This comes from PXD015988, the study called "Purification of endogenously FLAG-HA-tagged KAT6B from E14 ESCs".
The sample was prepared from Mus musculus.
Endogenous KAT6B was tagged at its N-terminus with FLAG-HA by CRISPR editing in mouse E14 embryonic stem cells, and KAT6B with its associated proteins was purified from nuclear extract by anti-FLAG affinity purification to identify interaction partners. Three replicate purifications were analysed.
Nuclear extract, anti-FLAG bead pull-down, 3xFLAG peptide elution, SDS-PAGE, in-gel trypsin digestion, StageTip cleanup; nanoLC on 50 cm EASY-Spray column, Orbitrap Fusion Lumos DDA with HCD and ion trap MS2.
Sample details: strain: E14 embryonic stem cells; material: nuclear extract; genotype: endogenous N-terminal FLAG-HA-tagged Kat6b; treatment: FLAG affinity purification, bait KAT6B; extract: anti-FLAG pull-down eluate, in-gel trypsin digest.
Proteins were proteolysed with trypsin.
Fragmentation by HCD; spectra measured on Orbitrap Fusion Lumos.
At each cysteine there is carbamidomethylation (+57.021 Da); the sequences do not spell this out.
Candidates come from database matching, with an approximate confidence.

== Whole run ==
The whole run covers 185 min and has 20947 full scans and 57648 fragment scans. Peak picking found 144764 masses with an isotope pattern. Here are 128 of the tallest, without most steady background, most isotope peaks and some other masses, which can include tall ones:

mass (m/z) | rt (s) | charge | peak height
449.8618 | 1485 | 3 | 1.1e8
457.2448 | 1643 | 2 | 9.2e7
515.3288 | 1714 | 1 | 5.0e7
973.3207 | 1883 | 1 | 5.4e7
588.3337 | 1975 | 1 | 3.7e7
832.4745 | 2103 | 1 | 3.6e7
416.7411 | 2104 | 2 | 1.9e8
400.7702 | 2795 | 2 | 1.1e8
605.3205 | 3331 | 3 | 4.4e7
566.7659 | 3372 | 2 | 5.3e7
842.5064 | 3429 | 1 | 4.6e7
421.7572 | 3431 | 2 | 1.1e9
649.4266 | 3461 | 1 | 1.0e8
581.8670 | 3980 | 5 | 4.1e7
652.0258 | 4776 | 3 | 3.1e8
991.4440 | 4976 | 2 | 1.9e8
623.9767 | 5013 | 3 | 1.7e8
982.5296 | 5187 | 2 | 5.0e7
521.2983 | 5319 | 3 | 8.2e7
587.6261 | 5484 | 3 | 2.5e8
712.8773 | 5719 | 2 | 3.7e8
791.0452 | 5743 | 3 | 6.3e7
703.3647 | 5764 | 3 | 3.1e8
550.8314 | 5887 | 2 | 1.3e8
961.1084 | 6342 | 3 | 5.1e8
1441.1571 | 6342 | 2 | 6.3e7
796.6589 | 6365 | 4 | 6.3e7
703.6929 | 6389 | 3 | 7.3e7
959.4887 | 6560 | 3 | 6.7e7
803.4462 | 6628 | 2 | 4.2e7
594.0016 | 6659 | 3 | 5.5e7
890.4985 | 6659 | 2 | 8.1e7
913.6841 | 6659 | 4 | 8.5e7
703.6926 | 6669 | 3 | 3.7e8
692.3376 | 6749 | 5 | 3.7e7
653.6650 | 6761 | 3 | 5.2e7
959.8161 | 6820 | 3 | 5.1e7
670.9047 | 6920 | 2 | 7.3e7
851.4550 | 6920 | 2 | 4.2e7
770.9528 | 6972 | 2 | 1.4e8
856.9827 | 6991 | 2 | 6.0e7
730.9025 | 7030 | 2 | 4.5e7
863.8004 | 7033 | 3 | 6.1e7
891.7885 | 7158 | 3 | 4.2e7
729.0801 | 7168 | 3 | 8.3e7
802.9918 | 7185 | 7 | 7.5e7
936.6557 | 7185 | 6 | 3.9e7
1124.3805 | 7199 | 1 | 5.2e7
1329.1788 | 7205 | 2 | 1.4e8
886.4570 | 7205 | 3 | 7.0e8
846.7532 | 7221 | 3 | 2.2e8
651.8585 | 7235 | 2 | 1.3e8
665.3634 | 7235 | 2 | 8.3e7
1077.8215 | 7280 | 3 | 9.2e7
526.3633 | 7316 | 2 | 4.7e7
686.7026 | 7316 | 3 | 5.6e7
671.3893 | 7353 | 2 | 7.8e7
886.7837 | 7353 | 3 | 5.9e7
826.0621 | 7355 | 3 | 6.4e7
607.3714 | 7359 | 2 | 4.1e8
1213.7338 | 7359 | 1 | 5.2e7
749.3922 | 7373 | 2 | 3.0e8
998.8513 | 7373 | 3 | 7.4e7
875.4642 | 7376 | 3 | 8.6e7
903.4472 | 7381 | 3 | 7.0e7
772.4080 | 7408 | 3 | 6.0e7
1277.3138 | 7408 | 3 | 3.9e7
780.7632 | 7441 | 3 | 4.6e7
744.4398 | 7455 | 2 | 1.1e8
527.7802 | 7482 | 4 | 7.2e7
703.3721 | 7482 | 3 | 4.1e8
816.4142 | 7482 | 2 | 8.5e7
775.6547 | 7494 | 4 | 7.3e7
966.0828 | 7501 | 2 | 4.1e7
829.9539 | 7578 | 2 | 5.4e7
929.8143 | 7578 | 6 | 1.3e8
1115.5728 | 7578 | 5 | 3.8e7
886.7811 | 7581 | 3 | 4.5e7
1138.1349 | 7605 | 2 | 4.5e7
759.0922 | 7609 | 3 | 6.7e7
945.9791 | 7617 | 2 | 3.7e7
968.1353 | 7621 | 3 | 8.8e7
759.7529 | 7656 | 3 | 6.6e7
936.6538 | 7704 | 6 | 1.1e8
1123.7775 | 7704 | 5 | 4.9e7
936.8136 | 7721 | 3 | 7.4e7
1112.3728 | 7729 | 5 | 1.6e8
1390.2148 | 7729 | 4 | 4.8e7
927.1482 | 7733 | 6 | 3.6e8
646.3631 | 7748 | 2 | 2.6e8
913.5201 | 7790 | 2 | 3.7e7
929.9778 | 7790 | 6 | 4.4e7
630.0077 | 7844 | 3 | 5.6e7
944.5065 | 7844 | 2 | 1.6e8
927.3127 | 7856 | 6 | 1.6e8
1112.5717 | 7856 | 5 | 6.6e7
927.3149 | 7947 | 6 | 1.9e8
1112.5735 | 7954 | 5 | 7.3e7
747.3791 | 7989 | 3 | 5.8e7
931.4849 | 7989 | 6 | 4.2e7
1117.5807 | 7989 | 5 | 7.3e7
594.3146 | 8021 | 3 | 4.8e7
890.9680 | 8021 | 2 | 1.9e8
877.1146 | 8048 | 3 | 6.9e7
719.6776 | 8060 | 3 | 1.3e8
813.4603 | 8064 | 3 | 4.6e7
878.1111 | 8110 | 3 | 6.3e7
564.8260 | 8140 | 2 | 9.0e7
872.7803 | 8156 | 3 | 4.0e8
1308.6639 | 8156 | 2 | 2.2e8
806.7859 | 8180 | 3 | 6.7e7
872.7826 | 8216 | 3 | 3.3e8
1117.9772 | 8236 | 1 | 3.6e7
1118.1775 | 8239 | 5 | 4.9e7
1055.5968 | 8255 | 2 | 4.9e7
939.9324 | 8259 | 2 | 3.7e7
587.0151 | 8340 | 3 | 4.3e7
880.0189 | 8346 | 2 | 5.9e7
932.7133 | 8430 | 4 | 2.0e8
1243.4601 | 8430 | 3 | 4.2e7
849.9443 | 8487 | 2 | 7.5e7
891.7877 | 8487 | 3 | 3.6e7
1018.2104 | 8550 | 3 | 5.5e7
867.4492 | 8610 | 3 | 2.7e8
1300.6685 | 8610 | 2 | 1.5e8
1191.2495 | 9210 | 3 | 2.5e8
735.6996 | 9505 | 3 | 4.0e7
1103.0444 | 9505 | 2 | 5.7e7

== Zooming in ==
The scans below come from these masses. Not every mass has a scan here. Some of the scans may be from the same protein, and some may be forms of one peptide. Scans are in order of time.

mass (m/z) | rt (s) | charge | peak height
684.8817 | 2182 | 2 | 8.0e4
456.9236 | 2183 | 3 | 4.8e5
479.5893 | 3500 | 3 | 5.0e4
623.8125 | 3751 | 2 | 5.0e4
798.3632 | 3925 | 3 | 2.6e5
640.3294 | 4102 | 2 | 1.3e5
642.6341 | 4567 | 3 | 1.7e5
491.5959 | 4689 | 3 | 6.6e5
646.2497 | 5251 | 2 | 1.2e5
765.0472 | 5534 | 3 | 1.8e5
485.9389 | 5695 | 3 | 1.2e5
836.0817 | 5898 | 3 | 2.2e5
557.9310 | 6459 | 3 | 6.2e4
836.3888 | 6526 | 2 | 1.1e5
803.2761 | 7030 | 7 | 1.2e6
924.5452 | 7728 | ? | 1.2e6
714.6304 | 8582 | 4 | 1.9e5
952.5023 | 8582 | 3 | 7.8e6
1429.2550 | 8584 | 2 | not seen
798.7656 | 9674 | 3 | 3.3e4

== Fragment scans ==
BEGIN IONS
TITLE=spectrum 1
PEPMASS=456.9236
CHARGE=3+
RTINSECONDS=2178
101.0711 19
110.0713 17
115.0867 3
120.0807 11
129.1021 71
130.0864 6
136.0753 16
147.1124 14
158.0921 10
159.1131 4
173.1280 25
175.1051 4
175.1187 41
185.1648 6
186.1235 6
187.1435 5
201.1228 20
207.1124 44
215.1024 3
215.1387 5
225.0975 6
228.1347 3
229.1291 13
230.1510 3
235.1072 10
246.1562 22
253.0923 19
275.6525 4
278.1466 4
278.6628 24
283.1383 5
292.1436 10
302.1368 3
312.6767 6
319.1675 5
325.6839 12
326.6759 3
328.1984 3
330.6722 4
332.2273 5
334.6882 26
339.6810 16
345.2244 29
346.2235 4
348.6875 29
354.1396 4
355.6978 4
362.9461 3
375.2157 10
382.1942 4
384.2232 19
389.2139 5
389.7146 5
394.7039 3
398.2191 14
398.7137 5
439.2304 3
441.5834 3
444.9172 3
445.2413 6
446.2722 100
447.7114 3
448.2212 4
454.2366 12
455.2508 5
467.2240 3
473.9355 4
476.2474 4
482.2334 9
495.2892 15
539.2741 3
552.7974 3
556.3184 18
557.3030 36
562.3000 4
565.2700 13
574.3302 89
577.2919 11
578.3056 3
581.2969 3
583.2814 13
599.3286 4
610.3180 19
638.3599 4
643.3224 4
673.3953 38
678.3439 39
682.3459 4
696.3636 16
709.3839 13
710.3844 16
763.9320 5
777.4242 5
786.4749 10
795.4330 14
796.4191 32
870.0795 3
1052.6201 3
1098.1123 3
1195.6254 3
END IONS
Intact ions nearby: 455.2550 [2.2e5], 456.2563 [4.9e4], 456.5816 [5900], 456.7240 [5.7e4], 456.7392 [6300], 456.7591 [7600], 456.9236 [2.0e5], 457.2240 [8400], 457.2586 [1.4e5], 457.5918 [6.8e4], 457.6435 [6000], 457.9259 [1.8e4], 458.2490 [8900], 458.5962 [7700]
Fragment matches:
101.0711  imm. Q
110.0713  imm. H
158.0921  y1-NH3+
173.1280  internal TV-CO
175.1187  y1+
187.1435  internal TL-CO
201.1228  internal TV
215.1387  internal TL
225.0975  internal DH-CO
228.1347  internal VQ
229.1291  y2-NH3+
230.1510  b2+
246.1562  y2+
253.0923  internal DH
278.6628  y5-H2O++
283.1383  b5-H2O++
292.1436  b5++
328.1984  y3-NH3+
339.6810  b6-H2O++
345.2244  y3+
348.6875  b6++
354.1396  internal DHT
389.2139  b7-H2O++
389.7146  b7-NH3++
398.2191  b7++
446.2722  y4+
454.2366  a4+
467.2240  internal DHTL
482.2334  b4+
556.3184  y5-H2O+
557.3030  y5-NH3+
562.3000  b10++
565.2700  b5-H2O+
574.3302  y5+
583.2814  b5+
673.3953  y6+
678.3439  b6-H2O+
696.3636  b6+
777.4242  b7-H2O+
786.4749  y7+
795.4330  b7+
Shortlist:
* TKDHTLVQTVAR (confidence 98%)

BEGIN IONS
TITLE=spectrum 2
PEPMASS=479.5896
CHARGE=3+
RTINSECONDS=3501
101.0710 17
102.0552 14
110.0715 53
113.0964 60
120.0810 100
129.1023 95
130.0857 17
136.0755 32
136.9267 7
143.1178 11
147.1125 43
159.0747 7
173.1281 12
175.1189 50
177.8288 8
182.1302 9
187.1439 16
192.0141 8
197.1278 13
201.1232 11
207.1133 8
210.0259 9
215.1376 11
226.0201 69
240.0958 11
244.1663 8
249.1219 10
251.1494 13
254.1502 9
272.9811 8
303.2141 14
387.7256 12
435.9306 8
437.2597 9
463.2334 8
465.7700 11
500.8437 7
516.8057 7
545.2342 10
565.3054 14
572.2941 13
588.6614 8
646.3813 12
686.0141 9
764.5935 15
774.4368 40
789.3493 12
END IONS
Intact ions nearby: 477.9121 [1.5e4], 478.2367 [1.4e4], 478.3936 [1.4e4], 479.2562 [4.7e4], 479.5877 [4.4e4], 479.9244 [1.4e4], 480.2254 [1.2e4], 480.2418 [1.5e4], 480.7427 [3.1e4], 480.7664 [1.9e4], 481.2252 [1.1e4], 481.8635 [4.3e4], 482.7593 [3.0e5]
Fragment matches:
101.0710  a1+
102.0552  imm. E
120.0810  imm. F
175.1189  y1+
240.0958  b2-H2O+
303.2141  y2+
387.7256  y7++
437.2597  y8++
465.7700  y9++
545.2342  b5-H2O+
646.3813  y5+
774.4368  y7+
Shortlist:
* QEFTGVGATLEKR as its M+1 isotope (confidence 99%)

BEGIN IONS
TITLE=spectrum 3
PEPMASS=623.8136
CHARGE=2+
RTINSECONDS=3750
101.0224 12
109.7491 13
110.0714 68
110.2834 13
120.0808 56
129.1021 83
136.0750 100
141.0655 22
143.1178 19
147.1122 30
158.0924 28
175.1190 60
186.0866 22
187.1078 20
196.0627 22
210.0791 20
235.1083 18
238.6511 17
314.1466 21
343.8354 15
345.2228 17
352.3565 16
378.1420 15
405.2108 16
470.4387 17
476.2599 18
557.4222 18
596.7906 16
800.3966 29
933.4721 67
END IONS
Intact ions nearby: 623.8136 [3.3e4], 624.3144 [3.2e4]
Fragment matches:
158.0924  a2+
175.1190  y1+
186.0866  b2+
314.1466  b3+
345.2228  y3+
476.2599  y4+
933.4721  y8+
Shortlist:
* NAQSEQLMGIR (confidence 99%)

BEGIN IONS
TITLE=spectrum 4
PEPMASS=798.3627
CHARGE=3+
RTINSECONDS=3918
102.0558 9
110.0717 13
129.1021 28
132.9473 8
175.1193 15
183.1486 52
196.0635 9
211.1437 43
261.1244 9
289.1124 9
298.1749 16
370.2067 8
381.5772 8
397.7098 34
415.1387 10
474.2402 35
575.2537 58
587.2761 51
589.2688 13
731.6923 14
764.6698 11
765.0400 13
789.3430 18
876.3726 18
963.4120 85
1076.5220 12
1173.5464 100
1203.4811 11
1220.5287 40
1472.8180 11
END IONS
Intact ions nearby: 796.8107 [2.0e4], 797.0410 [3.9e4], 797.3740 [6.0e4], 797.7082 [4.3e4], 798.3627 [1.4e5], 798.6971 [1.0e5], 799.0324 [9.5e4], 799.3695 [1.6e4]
Fragment matches:
102.0558  imm. E
175.1193  y1+
183.1486  internal PL-CO
211.1437  internal PL
298.1749  internal PLS
474.2402  y4+
575.2537  b10++
587.2761  y11++
589.2688  y5+
789.3430  y7+
876.3726  y8+
963.4120  y9+
1173.5464  y11+
1220.5287  b11+
Shortlist:
* KFQDLCEGNGAPLSSAEDNGQR (confidence 90%)

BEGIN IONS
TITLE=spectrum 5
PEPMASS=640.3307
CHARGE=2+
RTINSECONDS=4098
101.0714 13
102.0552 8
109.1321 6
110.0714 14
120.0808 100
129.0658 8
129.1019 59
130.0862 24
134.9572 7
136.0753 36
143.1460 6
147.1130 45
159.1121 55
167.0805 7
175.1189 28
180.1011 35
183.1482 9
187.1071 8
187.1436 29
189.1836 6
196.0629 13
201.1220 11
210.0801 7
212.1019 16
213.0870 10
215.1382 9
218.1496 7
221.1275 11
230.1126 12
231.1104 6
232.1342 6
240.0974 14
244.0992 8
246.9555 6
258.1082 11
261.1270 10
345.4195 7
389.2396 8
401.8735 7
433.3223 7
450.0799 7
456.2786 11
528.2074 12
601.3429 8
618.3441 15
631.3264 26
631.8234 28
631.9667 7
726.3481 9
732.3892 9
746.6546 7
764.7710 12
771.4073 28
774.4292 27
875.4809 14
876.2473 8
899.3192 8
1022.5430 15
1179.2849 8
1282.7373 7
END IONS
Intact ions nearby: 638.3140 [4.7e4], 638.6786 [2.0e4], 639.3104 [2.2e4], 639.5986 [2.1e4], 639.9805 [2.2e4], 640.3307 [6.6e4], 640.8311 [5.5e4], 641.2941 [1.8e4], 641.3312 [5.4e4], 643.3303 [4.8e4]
Fragment matches:
101.0714  a1+
102.0552  imm. E
120.0808  imm. F
129.1019  y1-H2O+
130.0862  y1-NH3+
147.1130  y1+
230.1126  a2+
240.0974  b2-H2O+
258.1082  b2+
389.2396  y3+
618.3441  y6+
631.3264  precursor-H2O++
631.8234  precursor-NH3++
774.4292  y8+
875.4809  y9+
1022.5430  y10+
Shortlist:
* QEFTGVGATLEK (confidence 99%)

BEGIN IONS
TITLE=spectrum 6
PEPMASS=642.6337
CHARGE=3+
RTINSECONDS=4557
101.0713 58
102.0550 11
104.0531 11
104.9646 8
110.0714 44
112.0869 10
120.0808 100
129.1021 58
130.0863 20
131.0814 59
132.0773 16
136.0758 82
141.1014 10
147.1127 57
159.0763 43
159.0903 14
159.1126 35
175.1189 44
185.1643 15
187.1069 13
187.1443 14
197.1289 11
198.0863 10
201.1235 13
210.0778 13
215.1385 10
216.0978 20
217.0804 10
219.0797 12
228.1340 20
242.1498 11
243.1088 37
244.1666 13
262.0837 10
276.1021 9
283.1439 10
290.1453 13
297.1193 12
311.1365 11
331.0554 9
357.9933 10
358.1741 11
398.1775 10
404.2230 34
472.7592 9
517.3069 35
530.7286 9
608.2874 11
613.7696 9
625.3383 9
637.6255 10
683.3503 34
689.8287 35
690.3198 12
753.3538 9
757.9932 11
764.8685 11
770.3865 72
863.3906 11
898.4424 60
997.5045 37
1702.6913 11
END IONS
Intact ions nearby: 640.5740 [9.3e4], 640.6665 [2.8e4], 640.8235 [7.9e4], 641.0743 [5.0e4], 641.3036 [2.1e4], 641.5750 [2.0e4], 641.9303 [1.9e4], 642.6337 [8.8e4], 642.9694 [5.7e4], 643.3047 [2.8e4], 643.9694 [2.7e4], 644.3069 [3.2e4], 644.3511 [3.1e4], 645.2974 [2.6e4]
Fragment matches:
101.0713  imm. Q
104.0531  imm. M
110.0714  imm. H
112.0869  imm. R-NH3
120.0808  imm. F
131.0814  a2+
136.0758  imm. Y
159.0763  b2+
175.1189  y1+
198.0863  internal QS-H2O
216.0978  internal QS
219.0797  internal SM
228.1340  internal VQ
243.1088  internal NQ
283.1439  internal FY-CO
311.1365  internal FY
608.2874  y11++
683.3503  y6+
689.8287  y12++
753.3538  y7-NH3+
770.3865  y7+
898.4424  y8+
997.5045  y9+
Shortlist:
* SANQFYSMVQSANSHVR (confidence 99%)

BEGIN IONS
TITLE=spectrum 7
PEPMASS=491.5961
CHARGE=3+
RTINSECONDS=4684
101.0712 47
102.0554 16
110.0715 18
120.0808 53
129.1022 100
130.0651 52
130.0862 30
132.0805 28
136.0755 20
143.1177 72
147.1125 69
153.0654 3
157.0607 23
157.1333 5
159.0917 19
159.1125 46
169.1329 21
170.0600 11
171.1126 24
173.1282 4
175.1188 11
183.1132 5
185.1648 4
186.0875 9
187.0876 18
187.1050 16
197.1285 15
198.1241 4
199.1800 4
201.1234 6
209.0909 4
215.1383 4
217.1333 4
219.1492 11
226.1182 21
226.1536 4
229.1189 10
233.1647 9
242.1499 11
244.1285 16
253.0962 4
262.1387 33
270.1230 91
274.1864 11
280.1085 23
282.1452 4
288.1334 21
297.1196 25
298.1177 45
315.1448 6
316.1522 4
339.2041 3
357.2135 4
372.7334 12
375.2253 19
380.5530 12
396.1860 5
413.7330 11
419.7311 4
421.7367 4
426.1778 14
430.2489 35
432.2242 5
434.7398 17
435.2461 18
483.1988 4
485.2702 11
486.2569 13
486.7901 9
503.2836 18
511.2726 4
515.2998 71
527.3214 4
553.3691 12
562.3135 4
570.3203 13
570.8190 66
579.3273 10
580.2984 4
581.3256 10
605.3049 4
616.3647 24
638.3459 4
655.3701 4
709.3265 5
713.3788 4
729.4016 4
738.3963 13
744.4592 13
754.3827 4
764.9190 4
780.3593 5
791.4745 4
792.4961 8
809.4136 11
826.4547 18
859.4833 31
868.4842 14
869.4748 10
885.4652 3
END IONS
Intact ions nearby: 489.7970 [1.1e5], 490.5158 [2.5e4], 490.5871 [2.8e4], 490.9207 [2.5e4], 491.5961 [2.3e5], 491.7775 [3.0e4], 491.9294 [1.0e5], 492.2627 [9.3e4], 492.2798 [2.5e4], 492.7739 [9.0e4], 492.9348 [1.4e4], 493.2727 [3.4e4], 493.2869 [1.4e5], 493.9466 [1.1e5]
Fragment matches:
101.0712  imm. Q
102.0554  a1+
129.1022  y1-H2O+
130.0862  y1-NH3+
147.1125  y1+
159.0917  imm. W
244.1285  y2-H2O+
262.1387  y2+
288.1334  a2+
298.1177  b2-H2O+
357.2135  y3-H2O+
372.7334  y6++
375.2253  y3+
421.7367  y7-NH3++
426.1778  b3-H2O+
430.2489  y7++
483.1988  b4-H2O+
485.2702  y4-H2O+
486.2569  y4-NH3+
486.7901  y8++
503.2836  y4+
515.2998  y9++
570.3203  y10-H2O++
570.8190  y10-NH3++
579.3273  y10++
616.3647  y5+
744.4592  y6+
859.4833  y7+
Shortlist:
* EWQGIDKLQLDK (confidence 99%)

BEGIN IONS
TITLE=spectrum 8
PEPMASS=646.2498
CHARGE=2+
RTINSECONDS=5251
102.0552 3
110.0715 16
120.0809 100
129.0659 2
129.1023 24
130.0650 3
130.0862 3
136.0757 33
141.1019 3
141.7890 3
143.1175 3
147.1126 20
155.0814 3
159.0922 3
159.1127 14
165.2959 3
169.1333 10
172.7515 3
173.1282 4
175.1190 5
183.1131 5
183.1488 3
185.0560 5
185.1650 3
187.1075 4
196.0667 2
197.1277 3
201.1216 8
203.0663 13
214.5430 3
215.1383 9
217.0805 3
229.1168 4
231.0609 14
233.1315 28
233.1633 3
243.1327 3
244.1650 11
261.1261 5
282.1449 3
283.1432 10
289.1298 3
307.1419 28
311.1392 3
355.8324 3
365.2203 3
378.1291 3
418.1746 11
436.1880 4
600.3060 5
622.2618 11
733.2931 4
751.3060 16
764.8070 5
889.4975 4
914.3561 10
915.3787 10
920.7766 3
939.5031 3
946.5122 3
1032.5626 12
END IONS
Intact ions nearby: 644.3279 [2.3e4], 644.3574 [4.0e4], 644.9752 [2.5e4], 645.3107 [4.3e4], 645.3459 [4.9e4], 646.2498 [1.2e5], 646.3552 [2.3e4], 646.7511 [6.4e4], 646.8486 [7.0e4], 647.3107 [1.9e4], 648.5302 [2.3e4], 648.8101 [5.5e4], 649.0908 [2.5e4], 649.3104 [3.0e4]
Fragment matches:
102.0552  imm. E
120.0809  imm. F
129.1023  y1-H2O+
130.0862  y1-NH3+
136.0757  imm. Y
147.1126  y1+
159.0922  imm. W
203.0663  a2+
231.0609  b2+
283.1432  internal FY-CO
289.1298  y2-H2O+
307.1419  y2+
311.1392  internal FY
378.1291  b3+
418.1746  y3-H2O+
436.1880  y3+
622.2618  y4+
733.2931  y5-H2O+
751.3060  y5+
Shortlist:
* DDFYEWECK (confidence 99%)

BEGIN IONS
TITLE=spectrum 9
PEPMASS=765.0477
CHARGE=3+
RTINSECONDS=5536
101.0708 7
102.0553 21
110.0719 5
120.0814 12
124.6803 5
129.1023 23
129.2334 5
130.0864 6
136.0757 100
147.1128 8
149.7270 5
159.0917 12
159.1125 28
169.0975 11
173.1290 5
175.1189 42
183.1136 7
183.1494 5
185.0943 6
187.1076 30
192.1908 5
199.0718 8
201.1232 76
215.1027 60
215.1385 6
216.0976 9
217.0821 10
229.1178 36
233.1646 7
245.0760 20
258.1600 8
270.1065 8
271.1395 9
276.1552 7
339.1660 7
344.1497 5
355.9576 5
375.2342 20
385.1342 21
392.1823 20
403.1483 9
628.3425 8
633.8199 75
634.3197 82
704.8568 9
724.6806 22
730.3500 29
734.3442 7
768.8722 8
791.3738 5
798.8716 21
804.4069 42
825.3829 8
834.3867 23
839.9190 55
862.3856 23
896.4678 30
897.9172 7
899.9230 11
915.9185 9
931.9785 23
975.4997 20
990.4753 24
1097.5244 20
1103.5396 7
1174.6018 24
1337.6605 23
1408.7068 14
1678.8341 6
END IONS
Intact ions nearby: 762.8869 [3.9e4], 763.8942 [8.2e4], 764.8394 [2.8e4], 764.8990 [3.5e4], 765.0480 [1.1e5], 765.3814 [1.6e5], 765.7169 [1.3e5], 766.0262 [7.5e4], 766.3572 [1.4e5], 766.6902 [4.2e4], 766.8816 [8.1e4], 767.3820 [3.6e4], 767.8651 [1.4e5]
Fragment matches:
101.0708  imm. Q
102.0553  imm. E
136.0757  imm. Y
173.1290  internal SL-CO
175.1189  y1+
183.1136  internal SL-H2O
187.1076  a2+
199.0718  internal ES-H2O
201.1232  internal SL
215.1027  b2+
217.0821  internal ES
245.0760  internal DE
271.1395  internal AAQ
344.1497  b3+
375.2342  y3+
704.8568  y12++
768.8722  y13++
804.4069  y14++
839.9190  y15++
862.3856  y7+
896.4678  y16++
931.9785  y17++
975.4997  y18++
990.4753  y8+
1097.5244  y20++
1174.6018  y10+
1337.6605  y11+
1408.7068  y12+
1678.8341  y15+
Shortlist:
* VDESALAAQAYALKEENDSLR (confidence 99%)

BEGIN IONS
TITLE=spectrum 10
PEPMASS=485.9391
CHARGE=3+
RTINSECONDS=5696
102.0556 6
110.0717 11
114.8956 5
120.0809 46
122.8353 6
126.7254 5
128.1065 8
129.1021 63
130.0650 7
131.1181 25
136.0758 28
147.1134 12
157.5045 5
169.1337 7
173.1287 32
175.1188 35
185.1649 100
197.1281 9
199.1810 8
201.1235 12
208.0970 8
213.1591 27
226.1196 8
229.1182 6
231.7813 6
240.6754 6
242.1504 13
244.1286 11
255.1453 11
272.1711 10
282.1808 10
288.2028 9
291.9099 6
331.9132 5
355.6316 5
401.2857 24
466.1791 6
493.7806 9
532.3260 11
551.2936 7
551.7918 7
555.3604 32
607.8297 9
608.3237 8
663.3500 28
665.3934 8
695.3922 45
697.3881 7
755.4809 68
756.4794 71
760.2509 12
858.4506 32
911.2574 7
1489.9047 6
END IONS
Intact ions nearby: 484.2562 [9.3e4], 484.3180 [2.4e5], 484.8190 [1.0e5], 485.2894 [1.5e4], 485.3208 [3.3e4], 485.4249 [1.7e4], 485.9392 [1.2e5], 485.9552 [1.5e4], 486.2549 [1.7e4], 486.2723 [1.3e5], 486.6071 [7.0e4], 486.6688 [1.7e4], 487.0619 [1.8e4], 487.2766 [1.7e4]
Fragment matches:
136.0758  imm. Y
175.1188  y1+
242.1504  b2+
288.2028  y2+
401.2857  y3+
493.7806  y7++
532.3260  y4+
551.2936  y8++
551.7918  y8++ isotope
607.8297  y9++
663.3500  y10-NH3++
695.3922  y5+
858.4506  y6+
Shortlist:
* LQLDKYYMLIR (confidence 99%)

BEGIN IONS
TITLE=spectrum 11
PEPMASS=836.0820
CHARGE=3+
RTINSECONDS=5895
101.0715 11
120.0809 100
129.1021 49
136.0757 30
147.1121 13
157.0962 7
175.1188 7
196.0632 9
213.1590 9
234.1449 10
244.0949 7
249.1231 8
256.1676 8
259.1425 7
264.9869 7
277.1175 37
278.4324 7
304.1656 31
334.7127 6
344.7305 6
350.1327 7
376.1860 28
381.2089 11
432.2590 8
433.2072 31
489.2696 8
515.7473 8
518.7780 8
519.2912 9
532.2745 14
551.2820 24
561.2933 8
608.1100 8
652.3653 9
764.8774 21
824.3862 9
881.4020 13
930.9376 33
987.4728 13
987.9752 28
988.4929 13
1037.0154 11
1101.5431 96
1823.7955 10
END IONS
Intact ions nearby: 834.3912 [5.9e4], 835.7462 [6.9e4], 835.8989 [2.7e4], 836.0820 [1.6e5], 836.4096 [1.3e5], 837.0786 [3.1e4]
Fragment matches:
101.0715  imm. Q
120.0809  imm. F
129.1021  a2+
147.1121  y1+
157.0962  b2+
213.1590  internal VI
249.1231  internal FE-CO
277.1175  internal FE
304.1656  b3+
376.1860  internal VFE
432.2590  y3+
433.2072  b4+
489.2696  internal FEVI
532.2745  b5+
551.2820  y9++
561.2933  y4+
881.4020  y15++
930.9376  y16++
987.4728  y17++
987.9752  y17++ isotope
1037.0154  y18++
1101.5431  y9+
Shortlist:
* GVFEVIVDQSACVPQESVEERK as its M+1 isotope (confidence 90%)

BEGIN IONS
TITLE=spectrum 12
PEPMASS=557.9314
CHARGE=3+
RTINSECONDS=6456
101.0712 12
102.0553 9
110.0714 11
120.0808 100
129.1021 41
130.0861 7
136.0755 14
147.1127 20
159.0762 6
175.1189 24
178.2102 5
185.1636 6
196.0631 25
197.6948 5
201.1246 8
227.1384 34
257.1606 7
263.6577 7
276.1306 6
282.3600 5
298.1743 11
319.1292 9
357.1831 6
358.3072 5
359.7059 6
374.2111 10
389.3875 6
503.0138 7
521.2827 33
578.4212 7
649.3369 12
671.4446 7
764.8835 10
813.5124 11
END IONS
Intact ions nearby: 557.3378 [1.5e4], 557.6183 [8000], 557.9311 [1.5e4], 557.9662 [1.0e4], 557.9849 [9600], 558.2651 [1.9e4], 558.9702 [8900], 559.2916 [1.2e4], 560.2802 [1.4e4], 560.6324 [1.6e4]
Fragment matches:
101.0712  imm. Q
102.0553  imm. E
120.0808  imm. F
175.1189  y1+
227.1384  b2+
276.1306  internal FQ
298.1743  b3+
357.1831  y3-NH3+
374.2111  y3+
521.2827  y4+
649.3369  y5+
Shortlist:
* [+42.0106]-ALAM[+15.9949]QSSEFQFAQR (confidence 90%)

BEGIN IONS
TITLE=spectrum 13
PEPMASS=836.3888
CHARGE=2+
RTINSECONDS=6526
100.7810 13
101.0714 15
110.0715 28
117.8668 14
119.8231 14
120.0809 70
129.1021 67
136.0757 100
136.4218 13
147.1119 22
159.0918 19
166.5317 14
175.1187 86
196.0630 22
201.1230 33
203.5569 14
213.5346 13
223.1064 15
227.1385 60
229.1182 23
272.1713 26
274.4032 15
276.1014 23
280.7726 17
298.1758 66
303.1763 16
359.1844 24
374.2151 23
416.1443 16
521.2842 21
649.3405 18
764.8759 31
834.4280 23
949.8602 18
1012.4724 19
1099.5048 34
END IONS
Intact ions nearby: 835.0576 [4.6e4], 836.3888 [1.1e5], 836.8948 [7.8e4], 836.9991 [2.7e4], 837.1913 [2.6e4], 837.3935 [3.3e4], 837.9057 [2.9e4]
Same neutral mass as scan 12, in a different charge state. The peaks in common include scan 12's b2+, b3+, y1+, y3+, y4+ and y5+.
Fragment matches:
101.0714  imm. Q
120.0809  imm. F
175.1187  y1+
227.1385  b2+
298.1758  b3+
303.1763  y2+
374.2151  y3+
521.2842  y4+
649.3405  y5+
1012.4724  y8+
1099.5048  y9+
Shortlist:
* [+42.0106]-ALAM[+15.9949]QSSEFQFAQR (confidence 99%)

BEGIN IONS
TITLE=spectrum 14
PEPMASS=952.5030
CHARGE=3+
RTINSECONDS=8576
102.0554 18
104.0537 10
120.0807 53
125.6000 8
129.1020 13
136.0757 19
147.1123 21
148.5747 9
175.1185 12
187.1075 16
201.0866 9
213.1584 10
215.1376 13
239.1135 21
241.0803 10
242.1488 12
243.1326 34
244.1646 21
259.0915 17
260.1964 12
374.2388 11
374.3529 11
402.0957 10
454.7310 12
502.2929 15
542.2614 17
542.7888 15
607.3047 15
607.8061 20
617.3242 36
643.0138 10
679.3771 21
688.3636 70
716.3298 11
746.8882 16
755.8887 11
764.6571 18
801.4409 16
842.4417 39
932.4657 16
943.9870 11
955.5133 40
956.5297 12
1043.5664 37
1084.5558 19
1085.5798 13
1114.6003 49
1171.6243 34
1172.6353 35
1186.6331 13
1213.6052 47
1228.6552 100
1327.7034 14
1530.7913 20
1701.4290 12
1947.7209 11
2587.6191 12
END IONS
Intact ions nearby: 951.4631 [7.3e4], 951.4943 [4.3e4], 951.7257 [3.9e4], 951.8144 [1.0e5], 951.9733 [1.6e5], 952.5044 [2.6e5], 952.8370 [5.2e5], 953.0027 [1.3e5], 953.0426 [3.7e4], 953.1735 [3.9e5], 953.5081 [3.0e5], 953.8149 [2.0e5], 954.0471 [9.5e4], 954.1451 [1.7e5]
Fragment matches:
102.0554  imm. E
129.1020  y1-H2O+
136.0757  imm. Y
147.1123  y1+
201.0866  internal AE
215.1376  internal LT
239.1135  b2+
241.0803  internal EE-H2O
243.1326  internal LE
259.0915  internal EE
260.1964  y2+
374.2388  y3+
502.2929  y4+
542.7888  b9++
607.3047  b10++
607.8061  b10++ isotope
617.3242  y5+
679.3771  b6+
688.3636  y6+
755.8887  b13-H2O++
801.4409  y7+
842.4417  b7+
955.5133  b8+
1043.5664  y9+
1084.5558  b9+
1114.6003  y10+
1171.6243  y11+
1172.6353  y11+ isotope
1213.6052  b10+
1228.6552  y12+
1327.7034  y13+
Shortlist:
* THLIDVYLEELTTVGGAELLADQNLK (confidence 99%)

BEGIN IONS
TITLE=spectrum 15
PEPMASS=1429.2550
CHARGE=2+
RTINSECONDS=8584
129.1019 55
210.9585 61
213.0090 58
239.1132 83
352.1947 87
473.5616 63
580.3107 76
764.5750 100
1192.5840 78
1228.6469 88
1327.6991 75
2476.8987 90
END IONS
Fragment matches:
129.1019  y1-H2O+
239.1132  b2+
352.1947  b3+
580.3107  b5+
1228.6469  y12+
1327.6991  y13+
Shortlist:
* THLIDVYLEELTTVGGAELLADQNLK as its M+2 isotope (confidence 60%)
* something else (confidence 40%)

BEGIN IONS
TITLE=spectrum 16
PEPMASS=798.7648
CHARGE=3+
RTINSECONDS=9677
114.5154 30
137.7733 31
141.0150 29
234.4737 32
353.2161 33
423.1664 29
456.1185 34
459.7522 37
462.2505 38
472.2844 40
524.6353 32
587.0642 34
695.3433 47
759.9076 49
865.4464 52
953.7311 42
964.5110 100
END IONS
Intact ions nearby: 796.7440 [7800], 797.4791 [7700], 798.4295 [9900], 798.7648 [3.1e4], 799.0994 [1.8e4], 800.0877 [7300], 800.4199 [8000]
Fragment matches:
695.3433  y6+
865.4464  y8+
964.5110  y9+
Shortlist:
* NALTGILTQFEQIVAVFNASTR as its M+1 isotope (confidence 60%)
* something else (confidence 40%)

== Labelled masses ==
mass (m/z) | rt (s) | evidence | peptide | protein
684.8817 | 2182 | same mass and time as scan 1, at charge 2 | TKDHTLVQTVAR | Rrp1b
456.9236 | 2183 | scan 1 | TKDHTLVQTVAR | Rrp1b
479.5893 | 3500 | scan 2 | QEFTGVGATLEKR as its M+1 isotope | Enox1
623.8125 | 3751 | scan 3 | NAQSEQLMGIR | Enox1
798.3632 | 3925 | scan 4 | KFQDLCEGNGAPLSSAEDNGQR | Rrp1b
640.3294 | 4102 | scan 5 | QEFTGVGATLEK | Enox1
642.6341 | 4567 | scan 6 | SANQFYSMVQSANSHVR | Enox1
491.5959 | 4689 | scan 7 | EWQGIDKLQLDK | Rrp1b
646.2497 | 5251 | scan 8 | DDFYEWECK | Enox1
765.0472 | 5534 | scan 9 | VDESALAAQAYALKEENDSLR | Enox1
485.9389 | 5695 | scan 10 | LQLDKYYMLIR | Rrp1b
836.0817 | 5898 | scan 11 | GVFEVIVDQSACVPQESVEERK as its M+1 isotope | Rrp1b
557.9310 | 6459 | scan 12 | [+42.0106]-ALAM[+15.9949]QSSEFQFAQR | Rrp1b
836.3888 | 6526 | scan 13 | [+42.0106]-ALAM[+15.9949]QSSEFQFAQR | Rrp1b
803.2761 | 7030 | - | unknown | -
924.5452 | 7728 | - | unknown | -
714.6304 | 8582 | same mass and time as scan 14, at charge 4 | THLIDVYLEELTTVGGAELLADQNLK | Rrp1b
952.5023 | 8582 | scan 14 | THLIDVYLEELTTVGGAELLADQNLK | Rrp1b
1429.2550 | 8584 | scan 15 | THLIDVYLEELTTVGGAELLADQNLK as its M+2 isotope (uncertain) | Rrp1b, if the peptide is right
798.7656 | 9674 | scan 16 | NALTGILTQFEQIVAVFNASTR as its M+1 isotope (uncertain) | Enox1, if the peptide is right

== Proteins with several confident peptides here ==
- Scans 1, 4, 7, 10, 11, 12, 13 and 14: 7 peptides of Ribosomal RNA processing protein 1 homolog B (Rrp1b, Q91YK2). These scans cover residues 2-15, 105-122, 166-191, 203-236 and 323-344 of its 724 residues. Scan 15 may belong here too.
- Scans 2, 3, 5, 6, 8 and 9: 6 peptides of Ecto-NOX disulfide-thiol exchanger 1 (Enox1, Q8BHR2). These scans cover residues 223-231, 299-315, 385-395, 417-437 and 619-631 of its 643 residues. Scan 16 may belong here too.